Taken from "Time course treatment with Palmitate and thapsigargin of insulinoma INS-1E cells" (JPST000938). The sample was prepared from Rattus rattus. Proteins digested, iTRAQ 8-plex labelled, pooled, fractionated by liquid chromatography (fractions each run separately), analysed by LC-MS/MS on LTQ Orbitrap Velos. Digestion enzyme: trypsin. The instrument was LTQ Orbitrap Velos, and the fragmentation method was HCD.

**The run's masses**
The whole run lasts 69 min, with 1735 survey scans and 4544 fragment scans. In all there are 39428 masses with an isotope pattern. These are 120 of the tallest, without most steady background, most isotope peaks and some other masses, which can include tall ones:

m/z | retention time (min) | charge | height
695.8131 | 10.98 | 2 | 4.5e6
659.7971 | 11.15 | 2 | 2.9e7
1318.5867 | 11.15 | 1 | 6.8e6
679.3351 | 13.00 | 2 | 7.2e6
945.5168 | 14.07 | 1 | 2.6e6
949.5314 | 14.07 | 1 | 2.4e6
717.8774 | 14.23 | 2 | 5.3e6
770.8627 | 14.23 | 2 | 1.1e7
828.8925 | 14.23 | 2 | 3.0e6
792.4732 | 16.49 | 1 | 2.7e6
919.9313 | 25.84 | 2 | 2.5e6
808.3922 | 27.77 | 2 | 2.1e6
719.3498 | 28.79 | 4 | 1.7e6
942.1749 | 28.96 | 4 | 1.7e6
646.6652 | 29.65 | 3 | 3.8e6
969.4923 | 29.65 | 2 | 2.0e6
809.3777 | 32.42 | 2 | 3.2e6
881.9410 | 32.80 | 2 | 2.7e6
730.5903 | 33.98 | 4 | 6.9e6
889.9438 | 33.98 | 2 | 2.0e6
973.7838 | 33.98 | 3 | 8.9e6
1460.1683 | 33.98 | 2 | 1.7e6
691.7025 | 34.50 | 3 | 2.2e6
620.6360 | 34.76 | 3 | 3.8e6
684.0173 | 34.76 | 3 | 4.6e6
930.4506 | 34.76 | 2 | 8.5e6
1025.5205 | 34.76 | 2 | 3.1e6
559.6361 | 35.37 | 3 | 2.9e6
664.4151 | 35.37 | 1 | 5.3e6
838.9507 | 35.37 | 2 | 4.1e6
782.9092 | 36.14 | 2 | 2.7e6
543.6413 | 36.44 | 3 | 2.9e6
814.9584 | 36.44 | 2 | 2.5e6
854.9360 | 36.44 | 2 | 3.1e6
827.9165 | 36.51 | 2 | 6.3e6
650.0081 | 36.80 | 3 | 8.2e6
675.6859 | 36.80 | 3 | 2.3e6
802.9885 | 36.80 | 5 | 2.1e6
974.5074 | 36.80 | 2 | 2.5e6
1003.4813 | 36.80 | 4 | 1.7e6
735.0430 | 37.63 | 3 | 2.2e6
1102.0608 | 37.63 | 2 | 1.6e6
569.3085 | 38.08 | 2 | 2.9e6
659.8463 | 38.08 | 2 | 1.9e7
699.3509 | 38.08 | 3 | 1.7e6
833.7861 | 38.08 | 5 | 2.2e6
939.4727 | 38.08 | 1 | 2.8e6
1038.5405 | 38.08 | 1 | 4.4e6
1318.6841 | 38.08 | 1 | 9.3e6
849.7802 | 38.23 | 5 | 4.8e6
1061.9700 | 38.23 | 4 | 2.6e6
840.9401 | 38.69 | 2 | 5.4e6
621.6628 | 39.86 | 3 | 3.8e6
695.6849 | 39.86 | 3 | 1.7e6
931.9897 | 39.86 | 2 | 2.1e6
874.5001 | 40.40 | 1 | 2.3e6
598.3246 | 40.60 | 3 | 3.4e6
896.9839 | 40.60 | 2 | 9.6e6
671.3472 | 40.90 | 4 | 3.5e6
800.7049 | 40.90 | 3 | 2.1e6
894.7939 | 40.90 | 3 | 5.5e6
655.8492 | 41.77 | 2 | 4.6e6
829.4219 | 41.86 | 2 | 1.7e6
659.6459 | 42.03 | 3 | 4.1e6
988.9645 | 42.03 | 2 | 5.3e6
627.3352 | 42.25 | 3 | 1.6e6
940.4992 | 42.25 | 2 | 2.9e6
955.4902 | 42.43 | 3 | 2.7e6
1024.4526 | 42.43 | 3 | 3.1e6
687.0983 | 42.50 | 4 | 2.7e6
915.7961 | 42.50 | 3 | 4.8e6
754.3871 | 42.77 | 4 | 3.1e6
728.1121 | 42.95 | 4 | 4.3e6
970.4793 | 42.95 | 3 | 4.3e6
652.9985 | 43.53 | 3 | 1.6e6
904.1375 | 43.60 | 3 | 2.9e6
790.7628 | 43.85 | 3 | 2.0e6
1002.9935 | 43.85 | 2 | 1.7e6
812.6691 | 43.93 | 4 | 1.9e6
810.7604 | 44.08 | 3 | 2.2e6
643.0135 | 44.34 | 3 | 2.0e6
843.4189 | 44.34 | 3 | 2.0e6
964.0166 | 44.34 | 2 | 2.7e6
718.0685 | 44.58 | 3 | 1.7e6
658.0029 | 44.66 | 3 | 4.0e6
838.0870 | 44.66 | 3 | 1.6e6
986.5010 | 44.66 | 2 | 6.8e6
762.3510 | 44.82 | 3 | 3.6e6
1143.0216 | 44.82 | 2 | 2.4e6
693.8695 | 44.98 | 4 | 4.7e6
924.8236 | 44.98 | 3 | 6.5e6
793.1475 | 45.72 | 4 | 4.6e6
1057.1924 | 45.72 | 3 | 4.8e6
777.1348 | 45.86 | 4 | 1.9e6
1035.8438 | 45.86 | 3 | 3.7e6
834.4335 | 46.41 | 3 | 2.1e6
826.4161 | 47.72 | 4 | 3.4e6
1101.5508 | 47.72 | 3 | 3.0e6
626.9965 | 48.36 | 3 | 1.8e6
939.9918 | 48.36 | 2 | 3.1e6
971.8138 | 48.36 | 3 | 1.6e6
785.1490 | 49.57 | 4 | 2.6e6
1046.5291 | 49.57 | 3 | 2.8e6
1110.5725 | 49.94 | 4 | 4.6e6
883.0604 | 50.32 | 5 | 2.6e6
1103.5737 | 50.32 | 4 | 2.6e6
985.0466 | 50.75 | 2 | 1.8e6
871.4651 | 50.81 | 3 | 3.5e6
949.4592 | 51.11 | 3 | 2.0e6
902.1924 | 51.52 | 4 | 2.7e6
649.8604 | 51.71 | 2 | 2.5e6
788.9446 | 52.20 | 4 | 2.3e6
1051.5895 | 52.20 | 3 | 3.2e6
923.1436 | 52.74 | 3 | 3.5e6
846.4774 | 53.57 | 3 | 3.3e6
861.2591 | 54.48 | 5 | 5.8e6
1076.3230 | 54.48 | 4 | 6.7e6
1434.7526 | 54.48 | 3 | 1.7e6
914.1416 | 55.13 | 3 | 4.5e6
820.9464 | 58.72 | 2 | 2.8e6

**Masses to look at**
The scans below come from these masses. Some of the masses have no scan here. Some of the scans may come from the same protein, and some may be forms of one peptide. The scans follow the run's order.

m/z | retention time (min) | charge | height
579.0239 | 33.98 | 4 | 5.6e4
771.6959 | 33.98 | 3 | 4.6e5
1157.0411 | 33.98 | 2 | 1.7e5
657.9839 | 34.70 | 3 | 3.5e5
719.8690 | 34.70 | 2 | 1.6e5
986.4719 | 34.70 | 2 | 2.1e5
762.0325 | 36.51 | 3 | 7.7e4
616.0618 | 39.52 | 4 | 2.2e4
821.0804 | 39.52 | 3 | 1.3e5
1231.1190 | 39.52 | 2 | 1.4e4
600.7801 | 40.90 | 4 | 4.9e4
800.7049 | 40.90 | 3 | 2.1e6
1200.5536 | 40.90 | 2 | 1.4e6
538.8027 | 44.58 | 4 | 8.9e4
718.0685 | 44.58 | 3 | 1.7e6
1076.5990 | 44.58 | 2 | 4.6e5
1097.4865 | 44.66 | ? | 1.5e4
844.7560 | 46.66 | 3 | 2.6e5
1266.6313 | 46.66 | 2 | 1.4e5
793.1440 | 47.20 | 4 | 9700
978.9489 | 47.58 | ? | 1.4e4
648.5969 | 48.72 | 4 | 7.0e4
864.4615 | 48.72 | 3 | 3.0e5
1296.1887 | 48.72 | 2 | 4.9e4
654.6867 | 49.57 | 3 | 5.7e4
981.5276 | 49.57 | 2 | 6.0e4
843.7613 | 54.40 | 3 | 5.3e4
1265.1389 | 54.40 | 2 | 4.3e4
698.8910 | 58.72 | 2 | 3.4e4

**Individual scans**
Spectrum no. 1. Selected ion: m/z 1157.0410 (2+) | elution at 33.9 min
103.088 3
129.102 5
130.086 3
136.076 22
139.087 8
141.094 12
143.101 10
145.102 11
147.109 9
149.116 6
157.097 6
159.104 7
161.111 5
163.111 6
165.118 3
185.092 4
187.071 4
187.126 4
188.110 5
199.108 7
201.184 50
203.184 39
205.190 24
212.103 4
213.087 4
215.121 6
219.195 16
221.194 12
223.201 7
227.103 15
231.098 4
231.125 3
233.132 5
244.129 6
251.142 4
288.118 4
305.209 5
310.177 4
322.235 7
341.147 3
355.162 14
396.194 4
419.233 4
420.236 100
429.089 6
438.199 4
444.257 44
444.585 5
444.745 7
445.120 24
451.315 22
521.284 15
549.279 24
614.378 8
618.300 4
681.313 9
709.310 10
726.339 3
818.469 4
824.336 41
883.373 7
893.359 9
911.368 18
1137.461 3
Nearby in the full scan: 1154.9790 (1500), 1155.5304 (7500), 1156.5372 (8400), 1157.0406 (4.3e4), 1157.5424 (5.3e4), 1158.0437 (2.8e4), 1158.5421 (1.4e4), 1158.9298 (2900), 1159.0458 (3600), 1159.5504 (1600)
Putative IDs:
1. [iTRAQ8plex]-DEC[Carbamidomethyl]DSPEQTEGFYK[iTRAQ8plex] (99%)
From: Ribosomal L1 domain-containing protein 1 (Rsl1d1, A0A0G2JY68, Rattus norvegicus)
Peak labels:
b1	420.24
b4	824.34
b2	549.28
imm. Y	136.08
y1	451.32
b5	911.37
a2	521.28
PEQ internal	355.16
b3	709.31
a3	681.31
b5-H2O	893.36
y2	614.38
a5	883.37
cleaved tag	305.21
TEG internal	288.12
y4	818.47
b7	1137.46

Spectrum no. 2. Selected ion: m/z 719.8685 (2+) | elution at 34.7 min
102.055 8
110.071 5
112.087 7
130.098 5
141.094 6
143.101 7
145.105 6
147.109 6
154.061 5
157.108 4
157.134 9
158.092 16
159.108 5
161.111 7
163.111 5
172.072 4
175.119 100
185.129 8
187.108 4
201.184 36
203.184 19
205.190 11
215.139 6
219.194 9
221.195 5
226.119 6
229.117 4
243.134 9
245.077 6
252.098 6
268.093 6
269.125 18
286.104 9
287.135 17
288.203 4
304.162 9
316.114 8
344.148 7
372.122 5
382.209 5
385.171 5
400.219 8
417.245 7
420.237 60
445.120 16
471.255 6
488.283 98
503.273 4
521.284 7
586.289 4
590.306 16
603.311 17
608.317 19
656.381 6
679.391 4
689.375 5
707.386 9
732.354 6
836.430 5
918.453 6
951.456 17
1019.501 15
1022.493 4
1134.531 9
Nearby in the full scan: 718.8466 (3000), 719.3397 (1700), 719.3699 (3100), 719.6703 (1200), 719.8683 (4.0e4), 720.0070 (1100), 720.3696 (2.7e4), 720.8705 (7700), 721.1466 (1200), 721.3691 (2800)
Putative IDs:
1. [iTRAQ8plex]-DTSVEDALER (99%)
From: Large ribosomal subunit protein uL24m (Mrpl24, Q66H47, Rattus norvegicus)
Peak labels:
y1	175.12
y4	488.28
b1	420.24
b3	608.32
y5	603.31
y2-NH3	287.14
b6	951.46
y1-NH3	158.09
b3-H2O	590.31
y9	1019.50
y2	304.16
LE internal	243.13
AL-CO internal	157.13
b4	707.39
EDA internal	316.11
AL internal	185.13
y3-NH3	400.22
imm. E	102.06
b2	521.28
y3	417.25
imm. R-NH3	112.09
VED internal	344.15
ED internal	245.08
y8	918.45
y4-NH3	471.26
y6	732.35
LE-CO internal	215.14
b4-H2O	689.38
b5	836.43
b7	1022.49
y5-NH3	586.29
SV internal	187.11
b2-H2O	503.27
VE internal	229.12
a4	679.39
y1-H2O	157.11

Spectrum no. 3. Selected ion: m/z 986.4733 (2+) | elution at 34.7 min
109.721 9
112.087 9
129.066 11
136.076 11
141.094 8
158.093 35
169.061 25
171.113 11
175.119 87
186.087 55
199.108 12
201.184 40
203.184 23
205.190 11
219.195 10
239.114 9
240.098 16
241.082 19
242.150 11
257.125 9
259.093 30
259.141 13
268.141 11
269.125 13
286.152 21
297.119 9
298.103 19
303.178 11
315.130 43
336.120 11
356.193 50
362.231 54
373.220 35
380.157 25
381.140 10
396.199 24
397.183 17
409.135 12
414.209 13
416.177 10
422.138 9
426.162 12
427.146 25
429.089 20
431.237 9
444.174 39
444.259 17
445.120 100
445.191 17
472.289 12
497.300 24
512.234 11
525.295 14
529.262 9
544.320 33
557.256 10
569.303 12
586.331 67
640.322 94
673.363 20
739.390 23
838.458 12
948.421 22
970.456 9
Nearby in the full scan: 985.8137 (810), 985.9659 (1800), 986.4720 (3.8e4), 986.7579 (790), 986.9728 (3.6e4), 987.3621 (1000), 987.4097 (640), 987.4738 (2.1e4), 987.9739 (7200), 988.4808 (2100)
Putative IDs:
1. [iTRAQ8plex]-GYDVVADC[Carbamidomethyl]SDNVPTR (99%)
From: Adenylyltransferase and sulfurtransferase MOCS3 (Mocs3, A0ABK0L1R3, Rattus norvegicus)
Peak labels:
b3	640.32
y1	175.12
y5	586.33
b1	362.23
y3-NH3	356.19
y1-NH3	158.09
y3	373.22
a2	497.30
b4	739.39
y8	948.42
b2	525.30
y2-NH3	259.14
y4	472.29
y5-NH3	569.30
b5	838.46
imm. Y	136.08
SDNV internal	416.18
imm. R-NH3	112.09

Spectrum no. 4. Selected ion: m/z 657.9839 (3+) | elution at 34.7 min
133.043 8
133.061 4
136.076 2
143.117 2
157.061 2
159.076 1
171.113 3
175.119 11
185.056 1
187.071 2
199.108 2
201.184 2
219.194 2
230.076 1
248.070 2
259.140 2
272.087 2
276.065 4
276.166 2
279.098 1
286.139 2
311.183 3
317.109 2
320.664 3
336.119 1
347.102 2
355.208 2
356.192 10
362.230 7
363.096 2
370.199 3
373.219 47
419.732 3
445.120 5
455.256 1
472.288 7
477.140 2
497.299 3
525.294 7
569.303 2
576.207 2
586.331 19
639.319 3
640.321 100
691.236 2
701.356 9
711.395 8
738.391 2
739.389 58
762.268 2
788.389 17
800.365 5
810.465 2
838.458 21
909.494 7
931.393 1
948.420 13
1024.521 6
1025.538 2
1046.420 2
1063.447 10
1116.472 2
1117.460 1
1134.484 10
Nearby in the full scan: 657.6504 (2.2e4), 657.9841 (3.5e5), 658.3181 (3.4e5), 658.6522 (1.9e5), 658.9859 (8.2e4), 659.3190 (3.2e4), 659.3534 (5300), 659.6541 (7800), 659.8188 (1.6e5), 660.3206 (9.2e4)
The same neutral mass as scan 3, in a different charge state and at about the same time. Shared peaks include scan 3's b3, b4, b5, y1, y3, y4, y5 and y8.
Putative IDs:
1. [iTRAQ8plex]-GYDVVADC[Carbamidomethyl]SDNVPTR (99%)
From: Adenylyltransferase and sulfurtransferase MOCS3 (Mocs3, A0ABK0L1R3, Rattus norvegicus)
Peak labels:
b3	640.32
b4	739.39
y3	373.22
b5	838.46
y5	586.33
y7	788.39
y8	948.42
y1	175.12
y9	1063.45
y10	1134.48
y3-NH3	356.19
y6	701.36
imm. C(cam)	133.04
a4	711.40
b1	362.23
b2	525.29
y4	472.29
b6	909.49
b7	1024.52
DC[Carbamidomethyl] internal	276.07
a2	497.30
VA internal	171.11
C[Carbamidomethyl]S internal	248.07
a5	810.47
VAD internal	286.14
DC[Carbamidomethyl]S internal	363.10
ADC[Carbamidomethyl] internal	347.10
y2	276.17
imm. Y	136.08
y5-NH3	569.30
y3-H2O	355.21
y2-NH3	259.14
b7 isotope	1025.54
AD internal	187.07
C[Carbamidomethyl]SDN internal	477.14
y9-NH3	1046.42
y10-H2O	1116.47
SDN internal	317.11
PT internal	199.11
VA-CO internal	143.12
DN internal	230.08
y10-NH3	1117.46
AD-CO internal	159.08
y8-NH3	931.39
YD internal	279.10
y4-NH3	455.26

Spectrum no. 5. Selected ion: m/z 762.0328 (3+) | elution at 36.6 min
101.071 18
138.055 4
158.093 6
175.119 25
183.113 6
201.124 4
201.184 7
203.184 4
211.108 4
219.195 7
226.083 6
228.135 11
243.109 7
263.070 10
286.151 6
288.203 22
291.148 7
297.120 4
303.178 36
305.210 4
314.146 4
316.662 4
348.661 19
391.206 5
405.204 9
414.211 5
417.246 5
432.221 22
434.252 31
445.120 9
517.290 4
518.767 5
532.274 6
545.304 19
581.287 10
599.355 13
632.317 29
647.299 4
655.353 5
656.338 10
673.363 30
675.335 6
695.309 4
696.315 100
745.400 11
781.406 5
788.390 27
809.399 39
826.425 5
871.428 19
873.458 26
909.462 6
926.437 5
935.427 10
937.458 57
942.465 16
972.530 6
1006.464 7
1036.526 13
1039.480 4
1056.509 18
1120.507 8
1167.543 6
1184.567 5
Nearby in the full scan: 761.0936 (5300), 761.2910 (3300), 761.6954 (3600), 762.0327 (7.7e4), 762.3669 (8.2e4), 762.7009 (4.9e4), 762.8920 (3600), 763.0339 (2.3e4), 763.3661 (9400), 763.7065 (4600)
Putative IDs:
1. [iTRAQ8plex]-EM[Oxidation]DLQVQNAM[Oxidation]DQLEQR (99%)
From: Inhibitor of growth protein 3 (Ing3, Q498T3, Rattus norvegicus)
Peak labels:
b3	696.32
b5	937.46
b4	809.40
y2	303.18
b1	434.25
y5	673.36
b3-CH4SO	632.32
y6	788.39
b5-CH4SO	873.46
y1	175.12
y3	432.22
y7-CH4SO	871.43
y4	545.30
y9-CH4SO	1056.51
imm. Q	101.07
y8-CH4SO	942.47
b6	1036.53
b4-CH4SO	745.40
QV internal	228.14
b2	581.29
M[Oxidation]D internal	263.07
y7	935.43
y5-NH3	656.34
y9	1120.51
y8	1006.46
QN internal	243.11
y1-NH3	158.09
y2-NH3	286.15
a5	909.46
b6-CH4SO	972.53
y10-CH4SO	1184.57
y5-H2O	655.35
a4	781.41
y3-H2O	414.21
cleaved tag	305.21
b2-CH4SO	517.29
QNA internal	314.15

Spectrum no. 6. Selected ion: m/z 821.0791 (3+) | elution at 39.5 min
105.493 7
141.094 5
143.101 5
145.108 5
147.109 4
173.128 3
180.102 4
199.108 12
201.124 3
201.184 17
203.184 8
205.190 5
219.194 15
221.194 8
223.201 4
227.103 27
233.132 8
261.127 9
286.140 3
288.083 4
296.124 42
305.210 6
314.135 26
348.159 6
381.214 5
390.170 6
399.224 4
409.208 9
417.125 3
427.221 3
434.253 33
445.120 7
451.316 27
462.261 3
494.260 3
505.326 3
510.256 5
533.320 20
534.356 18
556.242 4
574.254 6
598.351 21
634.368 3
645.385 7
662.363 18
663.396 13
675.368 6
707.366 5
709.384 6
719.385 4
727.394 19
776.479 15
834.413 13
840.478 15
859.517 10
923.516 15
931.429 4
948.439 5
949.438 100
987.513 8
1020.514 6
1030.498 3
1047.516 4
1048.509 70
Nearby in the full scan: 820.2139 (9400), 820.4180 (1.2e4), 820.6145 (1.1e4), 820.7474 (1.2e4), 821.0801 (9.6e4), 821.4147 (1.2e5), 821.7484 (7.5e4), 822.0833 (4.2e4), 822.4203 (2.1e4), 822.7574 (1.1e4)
Putative IDs:
1. [iTRAQ8plex]-EVEGDDVPESIM[Oxidation]LEM[Oxidation]K[iTRAQ8plex] (99%)
From: Heterogeneous nuclear ribonucleoprotein U-like protein 2 (Hnrnpul2, A6HZV0, Rattus norvegicus)
Peak labels:
b6	949.44
b7	1048.51
PES-H2O internal	296.12
b1	434.25
y1	451.32
PE internal	227.10
PES internal	314.14
y2	598.35
b2	533.32
y3	727.39
b3	662.36
y2-CH4SO	534.36
y4-CH4SO	776.48
y5-CH4SO	923.52
y4	840.48
y3-CH4SO	663.40
b5	834.41
PE-CO internal	199.11
IM[Oxidation] internal	261.13
y5	987.51
IM[Oxidation]-CO internal	233.13
cleaved tag	305.21
PESIM[Oxidation] internal	574.25
a7	1020.51
SIM[Oxidation] internal	348.16
y9-CH4SO++	675.37
y3-H2O	709.38
M[Oxidation]LE internal	390.17
y9++	707.37
b4	719.39
b6-H2O	931.43
GDD internal	288.08
y5++	494.26
SI-CO internal	173.13
y5-CH4SO++	462.26
VEG internal	286.14
a2	505.33
a3	634.37
SI internal	201.12
PESI internal	427.22
b7-H2O	1030.50
EGDD internal	417.13

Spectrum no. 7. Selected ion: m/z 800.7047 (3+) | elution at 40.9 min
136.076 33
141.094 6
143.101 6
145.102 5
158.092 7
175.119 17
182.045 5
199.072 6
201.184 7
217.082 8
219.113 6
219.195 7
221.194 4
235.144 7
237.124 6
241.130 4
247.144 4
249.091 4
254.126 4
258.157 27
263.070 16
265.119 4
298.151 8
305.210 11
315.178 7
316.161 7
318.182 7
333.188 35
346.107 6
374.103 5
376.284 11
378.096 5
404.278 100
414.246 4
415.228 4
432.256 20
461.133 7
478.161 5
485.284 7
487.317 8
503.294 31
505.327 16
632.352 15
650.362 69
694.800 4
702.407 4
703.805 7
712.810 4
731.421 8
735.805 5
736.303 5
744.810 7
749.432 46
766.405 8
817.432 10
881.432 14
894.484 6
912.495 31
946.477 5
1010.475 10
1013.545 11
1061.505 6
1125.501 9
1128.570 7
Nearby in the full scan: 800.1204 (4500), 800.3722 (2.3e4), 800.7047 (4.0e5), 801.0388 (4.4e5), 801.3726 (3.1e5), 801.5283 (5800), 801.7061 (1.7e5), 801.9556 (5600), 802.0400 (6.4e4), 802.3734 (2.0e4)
Putative IDs:
1. [iTRAQ8plex]-VTM[Oxidation]NDEDM[Oxidation]DTYVFAVGTR (99%)
From: PAT complex subunit CCDC47 (Ccdc47, Q5U2X6, Rattus norvegicus)
Peak labels:
b1	404.28
y6	650.36
y7	749.43
y3	333.19
imm. Y	136.08
y5	503.29
y8	912.50
y2-H2O	258.16
y4	432.26
y1	175.12
DM[Oxidation] internal	263.07
b2	505.33
y6-H2O	632.35
b5	881.43
cleaved tag	305.21
y9	1013.55
a1	376.28
b6	1010.48
b5-CH4SO	817.43
b7	1125.50
b2-H2O	487.32
y7-H2O	731.42
b4	766.41
DT internal	217.08
y3-H2O	315.18
VFA internal	318.18
y5-H2O	485.28
y3-NH3	316.16
y10	1128.57
y1-NH3	158.09
FA internal	219.11
y8-H2O	894.48
b7-CH4SO	1061.51
DT-H2O internal	199.07
TY-CO internal	237.12
TM[Oxidation]ND internal	478.16
DM[Oxidation]D internal	378.10
b6-CH4SO	946.48
VF internal	247.14
y4-H2O	414.25
y4-NH3	415.23
b4-CH4SO	702.41
TM[Oxidation] internal	249.09
TY internal	265.12

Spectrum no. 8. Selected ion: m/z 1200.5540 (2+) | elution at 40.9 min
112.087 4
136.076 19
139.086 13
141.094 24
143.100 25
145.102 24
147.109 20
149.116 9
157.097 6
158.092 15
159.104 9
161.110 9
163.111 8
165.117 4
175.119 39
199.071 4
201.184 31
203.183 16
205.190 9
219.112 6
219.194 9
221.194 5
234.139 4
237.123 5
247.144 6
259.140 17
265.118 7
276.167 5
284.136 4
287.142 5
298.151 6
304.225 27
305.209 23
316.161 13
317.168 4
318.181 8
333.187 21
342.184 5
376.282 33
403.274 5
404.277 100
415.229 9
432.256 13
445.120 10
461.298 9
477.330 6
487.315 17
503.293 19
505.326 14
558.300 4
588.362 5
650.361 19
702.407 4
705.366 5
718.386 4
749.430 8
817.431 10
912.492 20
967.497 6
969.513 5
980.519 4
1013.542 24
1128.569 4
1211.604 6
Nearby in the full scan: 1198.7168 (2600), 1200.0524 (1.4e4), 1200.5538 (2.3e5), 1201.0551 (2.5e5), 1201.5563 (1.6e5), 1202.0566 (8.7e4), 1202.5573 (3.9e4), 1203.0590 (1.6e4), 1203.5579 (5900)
Same neutral mass as scan 7, in a different charge state and at about the same time. Recurring here: that scan's y3, y4, y5, y6, y7, y8, y9 and y10.
Putative IDs:
1. [iTRAQ8plex]-VTM[Oxidation]NDEDM[Oxidation]DTYVFAVGTR (99%)
From: PAT complex subunit CCDC47 (Ccdc47, Q5U2X6, Rattus norvegicus)
Peak labels:
b1	404.28
y1	175.12
a1	376.28
y9	1013.54
cleaved tag	305.21
y3	333.19
y8	912.49
y5	503.29
imm. Y	136.08
y6	650.36
y2-NH3	259.14
b2-H2O	487.32
y1-NH3	158.09
b2	505.33
y3-NH3	316.16
y4	432.26
b5-CH4SO	817.43
y4-NH3	415.23
VFA internal	318.18
y7	749.43
TY internal	265.12
VG internal	157.10
y11-CH4SO	1211.60
VF internal	247.14
FA internal	219.11
a2	477.33
y2	276.17
TY-CO internal	237.12
b3-CH4SO	588.36
b4-CH4SO	702.41
imm. R-NH3	112.09
y3-NH3 isotope	317.17
y10	1128.57

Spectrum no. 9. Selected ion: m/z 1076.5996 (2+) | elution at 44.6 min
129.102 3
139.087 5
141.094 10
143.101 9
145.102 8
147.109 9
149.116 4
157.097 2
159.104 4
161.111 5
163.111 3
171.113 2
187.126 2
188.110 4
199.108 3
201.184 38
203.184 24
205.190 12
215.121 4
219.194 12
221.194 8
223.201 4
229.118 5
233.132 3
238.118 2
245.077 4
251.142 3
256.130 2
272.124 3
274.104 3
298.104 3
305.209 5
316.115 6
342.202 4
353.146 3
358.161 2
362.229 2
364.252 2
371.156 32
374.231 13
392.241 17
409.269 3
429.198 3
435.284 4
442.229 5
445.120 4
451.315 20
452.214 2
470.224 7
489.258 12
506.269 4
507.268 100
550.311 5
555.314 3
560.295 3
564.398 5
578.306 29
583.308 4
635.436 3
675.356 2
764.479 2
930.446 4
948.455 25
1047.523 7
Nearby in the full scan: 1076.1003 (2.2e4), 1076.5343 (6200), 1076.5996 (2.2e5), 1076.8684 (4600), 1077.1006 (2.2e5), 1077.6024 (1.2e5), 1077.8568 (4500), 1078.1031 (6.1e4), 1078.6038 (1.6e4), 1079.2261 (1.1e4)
Putative IDs:
1. [iTRAQ8plex]-SDAPTGDVLLDEALK[iTRAQ8plex] (99%)
From: Golgi phosphoprotein 3 (Golph3, Q9ERE4, Rattus norvegicus)
Peak labels:
b2	507.27
PTGD internal	371.16
b3	578.31
b7	948.46
y1	451.32
b1	392.24
b2-H2O	489.26
PTGDV internal	470.22
b8	1047.52
DEA internal	316.12
y2	564.40
a3	550.31
cleaved tag	305.21
LD internal	229.12
DE internal	245.08
PTGDVL internal	583.31
LLD internal	342.20
b7-H2O	930.45
y3	635.44
PT internal	199.11
b3-H2O	560.30
TGD internal	274.10
LDEA internal	429.20
GDV internal	272.12
DEA-H2O internal	298.10
y4	764.48
PTG-H2O internal	238.12
PTG internal	256.13
PT-CO internal	171.11
b4	675.36
a1	364.25
LDE internal	358.16

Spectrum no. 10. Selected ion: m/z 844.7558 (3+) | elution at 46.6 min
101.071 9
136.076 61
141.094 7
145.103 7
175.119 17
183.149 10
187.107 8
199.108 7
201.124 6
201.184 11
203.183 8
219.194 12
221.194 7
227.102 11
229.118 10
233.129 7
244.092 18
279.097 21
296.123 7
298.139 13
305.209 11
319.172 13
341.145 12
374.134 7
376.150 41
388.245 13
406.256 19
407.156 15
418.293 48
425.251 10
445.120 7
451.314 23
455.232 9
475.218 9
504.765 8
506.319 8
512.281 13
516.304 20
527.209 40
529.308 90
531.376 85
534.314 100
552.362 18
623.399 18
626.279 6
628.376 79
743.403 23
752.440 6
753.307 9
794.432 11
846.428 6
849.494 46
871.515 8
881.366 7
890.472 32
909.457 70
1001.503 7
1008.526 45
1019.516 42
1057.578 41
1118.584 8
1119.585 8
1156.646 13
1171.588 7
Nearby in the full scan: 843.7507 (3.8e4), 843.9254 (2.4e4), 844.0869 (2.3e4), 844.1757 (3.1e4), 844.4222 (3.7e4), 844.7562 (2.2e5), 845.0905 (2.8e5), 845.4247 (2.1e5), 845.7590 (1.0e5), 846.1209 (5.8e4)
Putative IDs:
1. [iTRAQ8plex]-TQPYDVYDQVEFDVPIGSR (99%)
From: NADH dehydrogenase [ubiquinone] iron-sulfur protein 2, mitochondrial (Ndufs2, Q641Y2, Rattus norvegicus)
Peak labels:
b2	534.31
y5	529.31
y6	628.38
b5	909.46
imm. Y	136.08
b6	1008.53
y9	1019.52
PYD internal	376.15
y8	890.47
y7	743.40
YD internal	279.10
b2-H2O	516.30
b1	406.26
DQ internal	244.09
y1	175.12
YDQ internal	407.16
y5-NH3	512.28
y3	319.17
b4	794.43
cleaved tag	305.21
VE internal	229.12
PYDV internal	475.22
PYDVYD internal	753.31
imm. Q	101.07
y10 isotope	1119.59
a2	506.32
y10	1118.58
b7	1171.59
y9-H2O	1001.50
VE-CO internal	201.12

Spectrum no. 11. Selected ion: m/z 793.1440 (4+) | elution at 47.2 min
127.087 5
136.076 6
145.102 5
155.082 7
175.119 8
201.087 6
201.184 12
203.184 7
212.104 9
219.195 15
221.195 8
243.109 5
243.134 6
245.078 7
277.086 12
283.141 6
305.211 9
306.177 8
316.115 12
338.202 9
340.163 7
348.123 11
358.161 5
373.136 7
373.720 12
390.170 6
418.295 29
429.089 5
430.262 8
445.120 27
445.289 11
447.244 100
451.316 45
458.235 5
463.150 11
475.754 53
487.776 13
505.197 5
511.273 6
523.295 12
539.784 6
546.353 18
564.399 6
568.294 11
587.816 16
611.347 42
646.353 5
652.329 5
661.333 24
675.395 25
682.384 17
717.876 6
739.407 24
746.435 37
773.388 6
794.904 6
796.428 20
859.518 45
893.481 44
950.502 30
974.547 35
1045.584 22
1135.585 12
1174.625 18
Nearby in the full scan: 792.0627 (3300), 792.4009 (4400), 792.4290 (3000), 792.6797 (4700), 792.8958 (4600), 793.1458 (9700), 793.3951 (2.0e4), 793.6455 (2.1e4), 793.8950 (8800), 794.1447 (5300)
Putative IDs:
1. [iTRAQ8plex]-LQEALDAEM[Oxidation]LEDEAGVGGAGPGGAC[Carbamidomethyl]K[iTRAQ8plex] (99%)
From: Heterogeneous nuclear ribonucleoprotein U-like protein 2 (Hnrnpul2, A6HZV0, Rattus norvegicus)
Peak labels:
y6++	447.24
y7++	475.75
y1	451.32
b5	859.52
y6	893.48
y2	611.35
b4	746.44
b6	974.55
y7	950.50
b1	418.30
b3	675.40
y4	739.41
b7	1045.58
y5	796.43
b2	546.35
b8	1174.63
y3	682.38
y10	1135.59
DAE internal	316.12
EM[Oxidation] internal	277.09
DAEM[Oxidation] internal	463.15
AEM[Oxidation] internal	348.12
y10++	568.29
GPG internal	212.10
cleaved tag	305.21
y2++	306.18
GP internal	155.08
DEAG internal	373.14
ED internal	245.08
y9++	539.78
EA internal	201.09
y8++	511.27
GAGP internal	283.14
EM[Oxidation]L internal	390.17
LE internal	243.13
LED internal	358.16
M[Oxidation]LED internal	505.20
GP-CO internal	127.09
GGAG internal	243.11

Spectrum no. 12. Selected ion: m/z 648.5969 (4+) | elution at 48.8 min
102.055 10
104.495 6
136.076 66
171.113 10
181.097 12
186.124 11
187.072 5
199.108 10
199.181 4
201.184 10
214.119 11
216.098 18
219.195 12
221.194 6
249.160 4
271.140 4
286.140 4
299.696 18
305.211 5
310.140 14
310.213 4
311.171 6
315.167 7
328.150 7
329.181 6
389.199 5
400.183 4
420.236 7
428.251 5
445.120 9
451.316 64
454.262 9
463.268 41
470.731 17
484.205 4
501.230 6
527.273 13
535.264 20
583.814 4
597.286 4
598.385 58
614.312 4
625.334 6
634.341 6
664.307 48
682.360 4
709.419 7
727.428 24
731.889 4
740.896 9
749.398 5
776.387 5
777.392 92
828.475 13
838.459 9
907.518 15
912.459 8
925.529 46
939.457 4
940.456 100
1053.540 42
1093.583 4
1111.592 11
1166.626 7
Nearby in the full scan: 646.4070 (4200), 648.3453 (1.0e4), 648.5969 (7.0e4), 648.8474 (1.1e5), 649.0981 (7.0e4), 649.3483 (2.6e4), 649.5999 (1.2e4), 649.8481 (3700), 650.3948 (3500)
Putative IDs:
1. [iTRAQ8plex]-DDELYILTNVGEPTEFK[iTRAQ8plex] (99%)
From: Prolyl endopeptidase-like (Prepl, Q5HZA6, Rattus norvegicus)
Peak labels:
b5	940.46
b4	777.39
imm. Y	136.08
y1	451.32
y2	598.39
b3	664.31
y5	925.53
b6	1053.54
y5++	463.27
y3	727.43
b2	535.26
TN internal	216.10
y2++	299.70
y5-H2O	907.52
EPT-H2O internal	310.14
y4	828.48
PT-H2O internal	181.10
NV-CO internal	186.12
y7	1111.59
NV internal	214.12
PT internal	199.11
PT-CO internal	171.11
imm. E	102.06
y5-H2O++	454.26
a5	912.46
EPT internal	328.15
b7	1166.63
b1	420.24
TNV internal	315.17
y3-H2O	709.42
LTN-H2O internal	311.17
LTN internal	329.18
a4	749.40
LTNV internal	428.25
cleaved tag	305.21
GE internal	187.07
y7-H2O	1093.58
NVGE internal	400.18
NVG internal	271.14
VGE internal	286.14

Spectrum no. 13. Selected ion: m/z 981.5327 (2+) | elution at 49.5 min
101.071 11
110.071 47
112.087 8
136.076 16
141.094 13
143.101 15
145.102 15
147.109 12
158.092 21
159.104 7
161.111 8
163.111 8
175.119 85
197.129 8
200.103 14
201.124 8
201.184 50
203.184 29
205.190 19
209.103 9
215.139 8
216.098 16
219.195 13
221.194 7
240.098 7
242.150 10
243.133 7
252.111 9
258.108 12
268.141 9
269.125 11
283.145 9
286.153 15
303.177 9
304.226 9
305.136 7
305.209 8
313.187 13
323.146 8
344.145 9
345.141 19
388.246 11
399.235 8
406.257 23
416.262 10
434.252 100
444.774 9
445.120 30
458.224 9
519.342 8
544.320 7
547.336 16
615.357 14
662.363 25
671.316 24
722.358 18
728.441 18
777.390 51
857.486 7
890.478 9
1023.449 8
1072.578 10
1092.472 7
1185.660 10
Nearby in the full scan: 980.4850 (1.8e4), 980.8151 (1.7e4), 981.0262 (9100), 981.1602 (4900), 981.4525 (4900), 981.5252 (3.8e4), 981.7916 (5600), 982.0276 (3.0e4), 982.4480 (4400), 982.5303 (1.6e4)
Putative IDs:
1. [iTRAQ8plex]-ELDDISQEIAQLQR (90%)
From: Epidermal growth factor receptor substrate 15-like 1 (Eps15l1, A0A8I6A726, Rattus norvegicus)
Peak labels:
b1	434.25
y1	175.12
b4	777.39
b3	662.36
a1	406.26
y1-NH3	158.09
SQE internal	345.14
y6	728.44
b2	547.34
SQ internal	216.10
y2-NH3	286.15
AQ internal	200.10
y5	615.36
IAQ internal	313.19
QE internal	258.11
imm. Q	101.07
y3	416.26
y10	1185.66
y9	1072.58
QL internal	242.15
LDD internal	344.15
b5	890.48
y2	303.18
ISQE internal	458.22
imm. R-NH3	112.09
EI-CO internal	215.14
a2	519.34
y3-NH3	399.24
cleaved tag	305.21
IS internal	201.12
y4	544.32
QE-H2O internal	240.10
EI internal	243.13
y7	857.49

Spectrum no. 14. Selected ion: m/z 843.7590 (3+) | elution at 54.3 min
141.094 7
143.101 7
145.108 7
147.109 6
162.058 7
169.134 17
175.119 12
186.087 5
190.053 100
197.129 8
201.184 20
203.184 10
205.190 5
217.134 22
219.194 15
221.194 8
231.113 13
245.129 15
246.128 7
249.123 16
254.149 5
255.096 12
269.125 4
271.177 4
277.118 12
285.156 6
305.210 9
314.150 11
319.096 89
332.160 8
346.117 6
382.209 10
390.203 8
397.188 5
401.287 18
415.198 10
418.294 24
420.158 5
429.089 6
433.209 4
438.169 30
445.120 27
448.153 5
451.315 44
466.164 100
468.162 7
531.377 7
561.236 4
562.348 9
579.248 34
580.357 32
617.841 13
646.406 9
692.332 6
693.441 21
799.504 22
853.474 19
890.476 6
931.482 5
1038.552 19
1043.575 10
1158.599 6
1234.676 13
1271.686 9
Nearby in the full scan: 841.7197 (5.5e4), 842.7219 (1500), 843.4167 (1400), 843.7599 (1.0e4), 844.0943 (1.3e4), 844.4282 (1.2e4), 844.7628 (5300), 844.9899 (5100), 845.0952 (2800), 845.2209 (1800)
Putative IDs:
1. [Acetyl]-M[Oxidation]EFLLGNPFSTPVGQC[Carbamidomethyl]LEK[iTRAQ8plex] (99%)
From: Target of myb1 like 2 membrane trafficking protein (Tom1l2, A0A8I5ZP70, Rattus norvegicus)
Peak labels:
b1	190.05
b3	466.16
b2	319.10
y1	451.32
b4	579.25
y2	580.36
a3	438.17
PF-CO internal	217.13
y3	693.44
y6	1038.55
y4	853.47
PV-CO internal	169.13
EF-CO internal	249.12
PF internal	245.13
y8++	617.84
y8	1234.68
EF internal	277.12
b2-CH4SO	255.10
PFS-H2O internal	314.15
LGNP internal	382.21
y2-H2O	562.35
cleaved tag	305.21
PV internal	197.13
PFS internal	332.16
EFL internal	390.20
a1	162.06
b5	692.33
LGN internal	285.16
GQC[Carbamidomethyl] internal	346.12
b3-H2O	448.15
GQ internal	186.09
PVG internal	254.15
b4-H2O	561.24
GNP internal	269.13
PFST internal	433.21

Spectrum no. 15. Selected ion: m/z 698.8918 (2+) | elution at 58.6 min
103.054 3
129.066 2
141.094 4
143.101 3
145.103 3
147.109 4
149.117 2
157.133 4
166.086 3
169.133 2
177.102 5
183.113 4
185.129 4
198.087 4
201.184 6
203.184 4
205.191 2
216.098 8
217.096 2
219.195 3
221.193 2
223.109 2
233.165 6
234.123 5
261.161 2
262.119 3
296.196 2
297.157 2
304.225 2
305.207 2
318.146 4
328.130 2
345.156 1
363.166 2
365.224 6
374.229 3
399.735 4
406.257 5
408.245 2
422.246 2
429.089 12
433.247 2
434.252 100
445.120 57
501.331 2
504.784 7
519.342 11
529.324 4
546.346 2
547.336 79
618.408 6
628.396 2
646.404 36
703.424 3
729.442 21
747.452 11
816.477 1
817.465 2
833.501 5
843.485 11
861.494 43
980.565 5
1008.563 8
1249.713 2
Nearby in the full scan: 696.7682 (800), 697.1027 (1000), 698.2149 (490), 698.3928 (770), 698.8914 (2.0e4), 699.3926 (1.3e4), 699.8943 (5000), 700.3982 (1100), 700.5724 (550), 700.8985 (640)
Putative IDs: no peptide assigned

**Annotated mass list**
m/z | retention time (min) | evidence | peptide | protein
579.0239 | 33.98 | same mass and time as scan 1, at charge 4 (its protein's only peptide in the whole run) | [iTRAQ8plex]-DEC[Carbamidomethyl]DSPEQTEGFYK[iTRAQ8plex] | Rsl1d1 (rests on one peptide)
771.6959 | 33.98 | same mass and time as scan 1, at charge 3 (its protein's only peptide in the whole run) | [iTRAQ8plex]-DEC[Carbamidomethyl]DSPEQTEGFYK[iTRAQ8plex] | Rsl1d1 (rests on one peptide)
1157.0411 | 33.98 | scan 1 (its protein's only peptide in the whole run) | [iTRAQ8plex]-DEC[Carbamidomethyl]DSPEQTEGFYK[iTRAQ8plex] | Rsl1d1 (rests on one peptide)
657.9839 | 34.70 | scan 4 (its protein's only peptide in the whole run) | [iTRAQ8plex]-GYDVVADC[Carbamidomethyl]SDNVPTR | Mocs3 (rests on one peptide)
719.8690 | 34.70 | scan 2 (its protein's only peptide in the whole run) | [iTRAQ8plex]-DTSVEDALER | Mrpl24 (rests on one peptide)
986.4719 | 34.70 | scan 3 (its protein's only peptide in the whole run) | [iTRAQ8plex]-GYDVVADC[Carbamidomethyl]SDNVPTR | Mocs3 (rests on one peptide)
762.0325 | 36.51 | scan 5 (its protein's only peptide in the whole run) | [iTRAQ8plex]-EM[Oxidation]DLQVQNAM[Oxidation]DQLEQR | Ing3 (rests on one peptide)
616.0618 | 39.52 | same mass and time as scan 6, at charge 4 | [iTRAQ8plex]-EVEGDDVPESIM[Oxidation]LEM[Oxidation]K[iTRAQ8plex] | Hnrnpul2
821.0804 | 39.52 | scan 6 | [iTRAQ8plex]-EVEGDDVPESIM[Oxidation]LEM[Oxidation]K[iTRAQ8plex] | Hnrnpul2
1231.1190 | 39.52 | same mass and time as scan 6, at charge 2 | [iTRAQ8plex]-EVEGDDVPESIM[Oxidation]LEM[Oxidation]K[iTRAQ8plex] | Hnrnpul2
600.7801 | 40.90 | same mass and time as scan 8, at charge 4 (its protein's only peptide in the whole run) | [iTRAQ8plex]-VTM[Oxidation]NDEDM[Oxidation]DTYVFAVGTR | Ccdc47 (rests on one peptide)
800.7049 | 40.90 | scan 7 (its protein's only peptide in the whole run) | [iTRAQ8plex]-VTM[Oxidation]NDEDM[Oxidation]DTYVFAVGTR | Ccdc47 (rests on one peptide)
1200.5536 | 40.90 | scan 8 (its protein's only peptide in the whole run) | [iTRAQ8plex]-VTM[Oxidation]NDEDM[Oxidation]DTYVFAVGTR | Ccdc47 (rests on one peptide)
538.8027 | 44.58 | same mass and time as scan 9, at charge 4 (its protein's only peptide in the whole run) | [iTRAQ8plex]-SDAPTGDVLLDEALK[iTRAQ8plex] | Golph3 (rests on one peptide)
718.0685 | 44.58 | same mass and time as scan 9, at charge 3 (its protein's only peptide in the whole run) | [iTRAQ8plex]-SDAPTGDVLLDEALK[iTRAQ8plex] | Golph3 (rests on one peptide)
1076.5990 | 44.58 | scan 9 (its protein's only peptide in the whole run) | [iTRAQ8plex]-SDAPTGDVLLDEALK[iTRAQ8plex] | Golph3 (rests on one peptide)
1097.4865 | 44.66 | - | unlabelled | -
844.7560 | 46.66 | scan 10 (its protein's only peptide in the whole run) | [iTRAQ8plex]-TQPYDVYDQVEFDVPIGSR | Ndufs2 (rests on one peptide)
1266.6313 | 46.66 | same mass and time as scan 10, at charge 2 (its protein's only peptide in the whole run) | [iTRAQ8plex]-TQPYDVYDQVEFDVPIGSR | Ndufs2 (rests on one peptide)
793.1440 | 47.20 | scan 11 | [iTRAQ8plex]-LQEALDAEM[Oxidation]LEDEAGVGGAGPGGAC[Carbamidomethyl]K[iTRAQ8plex] | Hnrnpul2
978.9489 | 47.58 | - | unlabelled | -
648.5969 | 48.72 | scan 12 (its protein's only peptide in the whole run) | [iTRAQ8plex]-DDELYILTNVGEPTEFK[iTRAQ8plex] | Prepl (rests on one peptide)
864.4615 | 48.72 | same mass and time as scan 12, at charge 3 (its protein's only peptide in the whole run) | [iTRAQ8plex]-DDELYILTNVGEPTEFK[iTRAQ8plex] | Prepl (rests on one peptide)
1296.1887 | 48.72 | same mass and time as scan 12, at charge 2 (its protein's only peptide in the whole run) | [iTRAQ8plex]-DDELYILTNVGEPTEFK[iTRAQ8plex] | Prepl (rests on one peptide)
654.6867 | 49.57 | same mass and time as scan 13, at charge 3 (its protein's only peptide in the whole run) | [iTRAQ8plex]-ELDDISQEIAQLQR | Eps15l1 (rests on one peptide)
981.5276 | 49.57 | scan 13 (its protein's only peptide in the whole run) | [iTRAQ8plex]-ELDDISQEIAQLQR | Eps15l1 (rests on one peptide)
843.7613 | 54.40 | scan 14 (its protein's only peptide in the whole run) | [Acetyl]-M[Oxidation]EFLLGNPFSTPVGQC[Carbamidomethyl]LEK[iTRAQ8plex] | Tom1l2 (rests on one peptide)
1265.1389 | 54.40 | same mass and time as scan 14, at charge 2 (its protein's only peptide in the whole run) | [Acetyl]-M[Oxidation]EFLLGNPFSTPVGQC[Carbamidomethyl]LEK[iTRAQ8plex] | Tom1l2 (rests on one peptide)
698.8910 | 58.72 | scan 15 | unlabelled | -

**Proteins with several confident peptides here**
- Scans 6 and 11: 2 peptides of Heterogeneous nuclear ribonucleoprotein U-like protein 2 (Hnrnpul2, A6HZV0, Rattus norvegicus). These scans cover residues 33-58 and 589-604 of its 758 residues.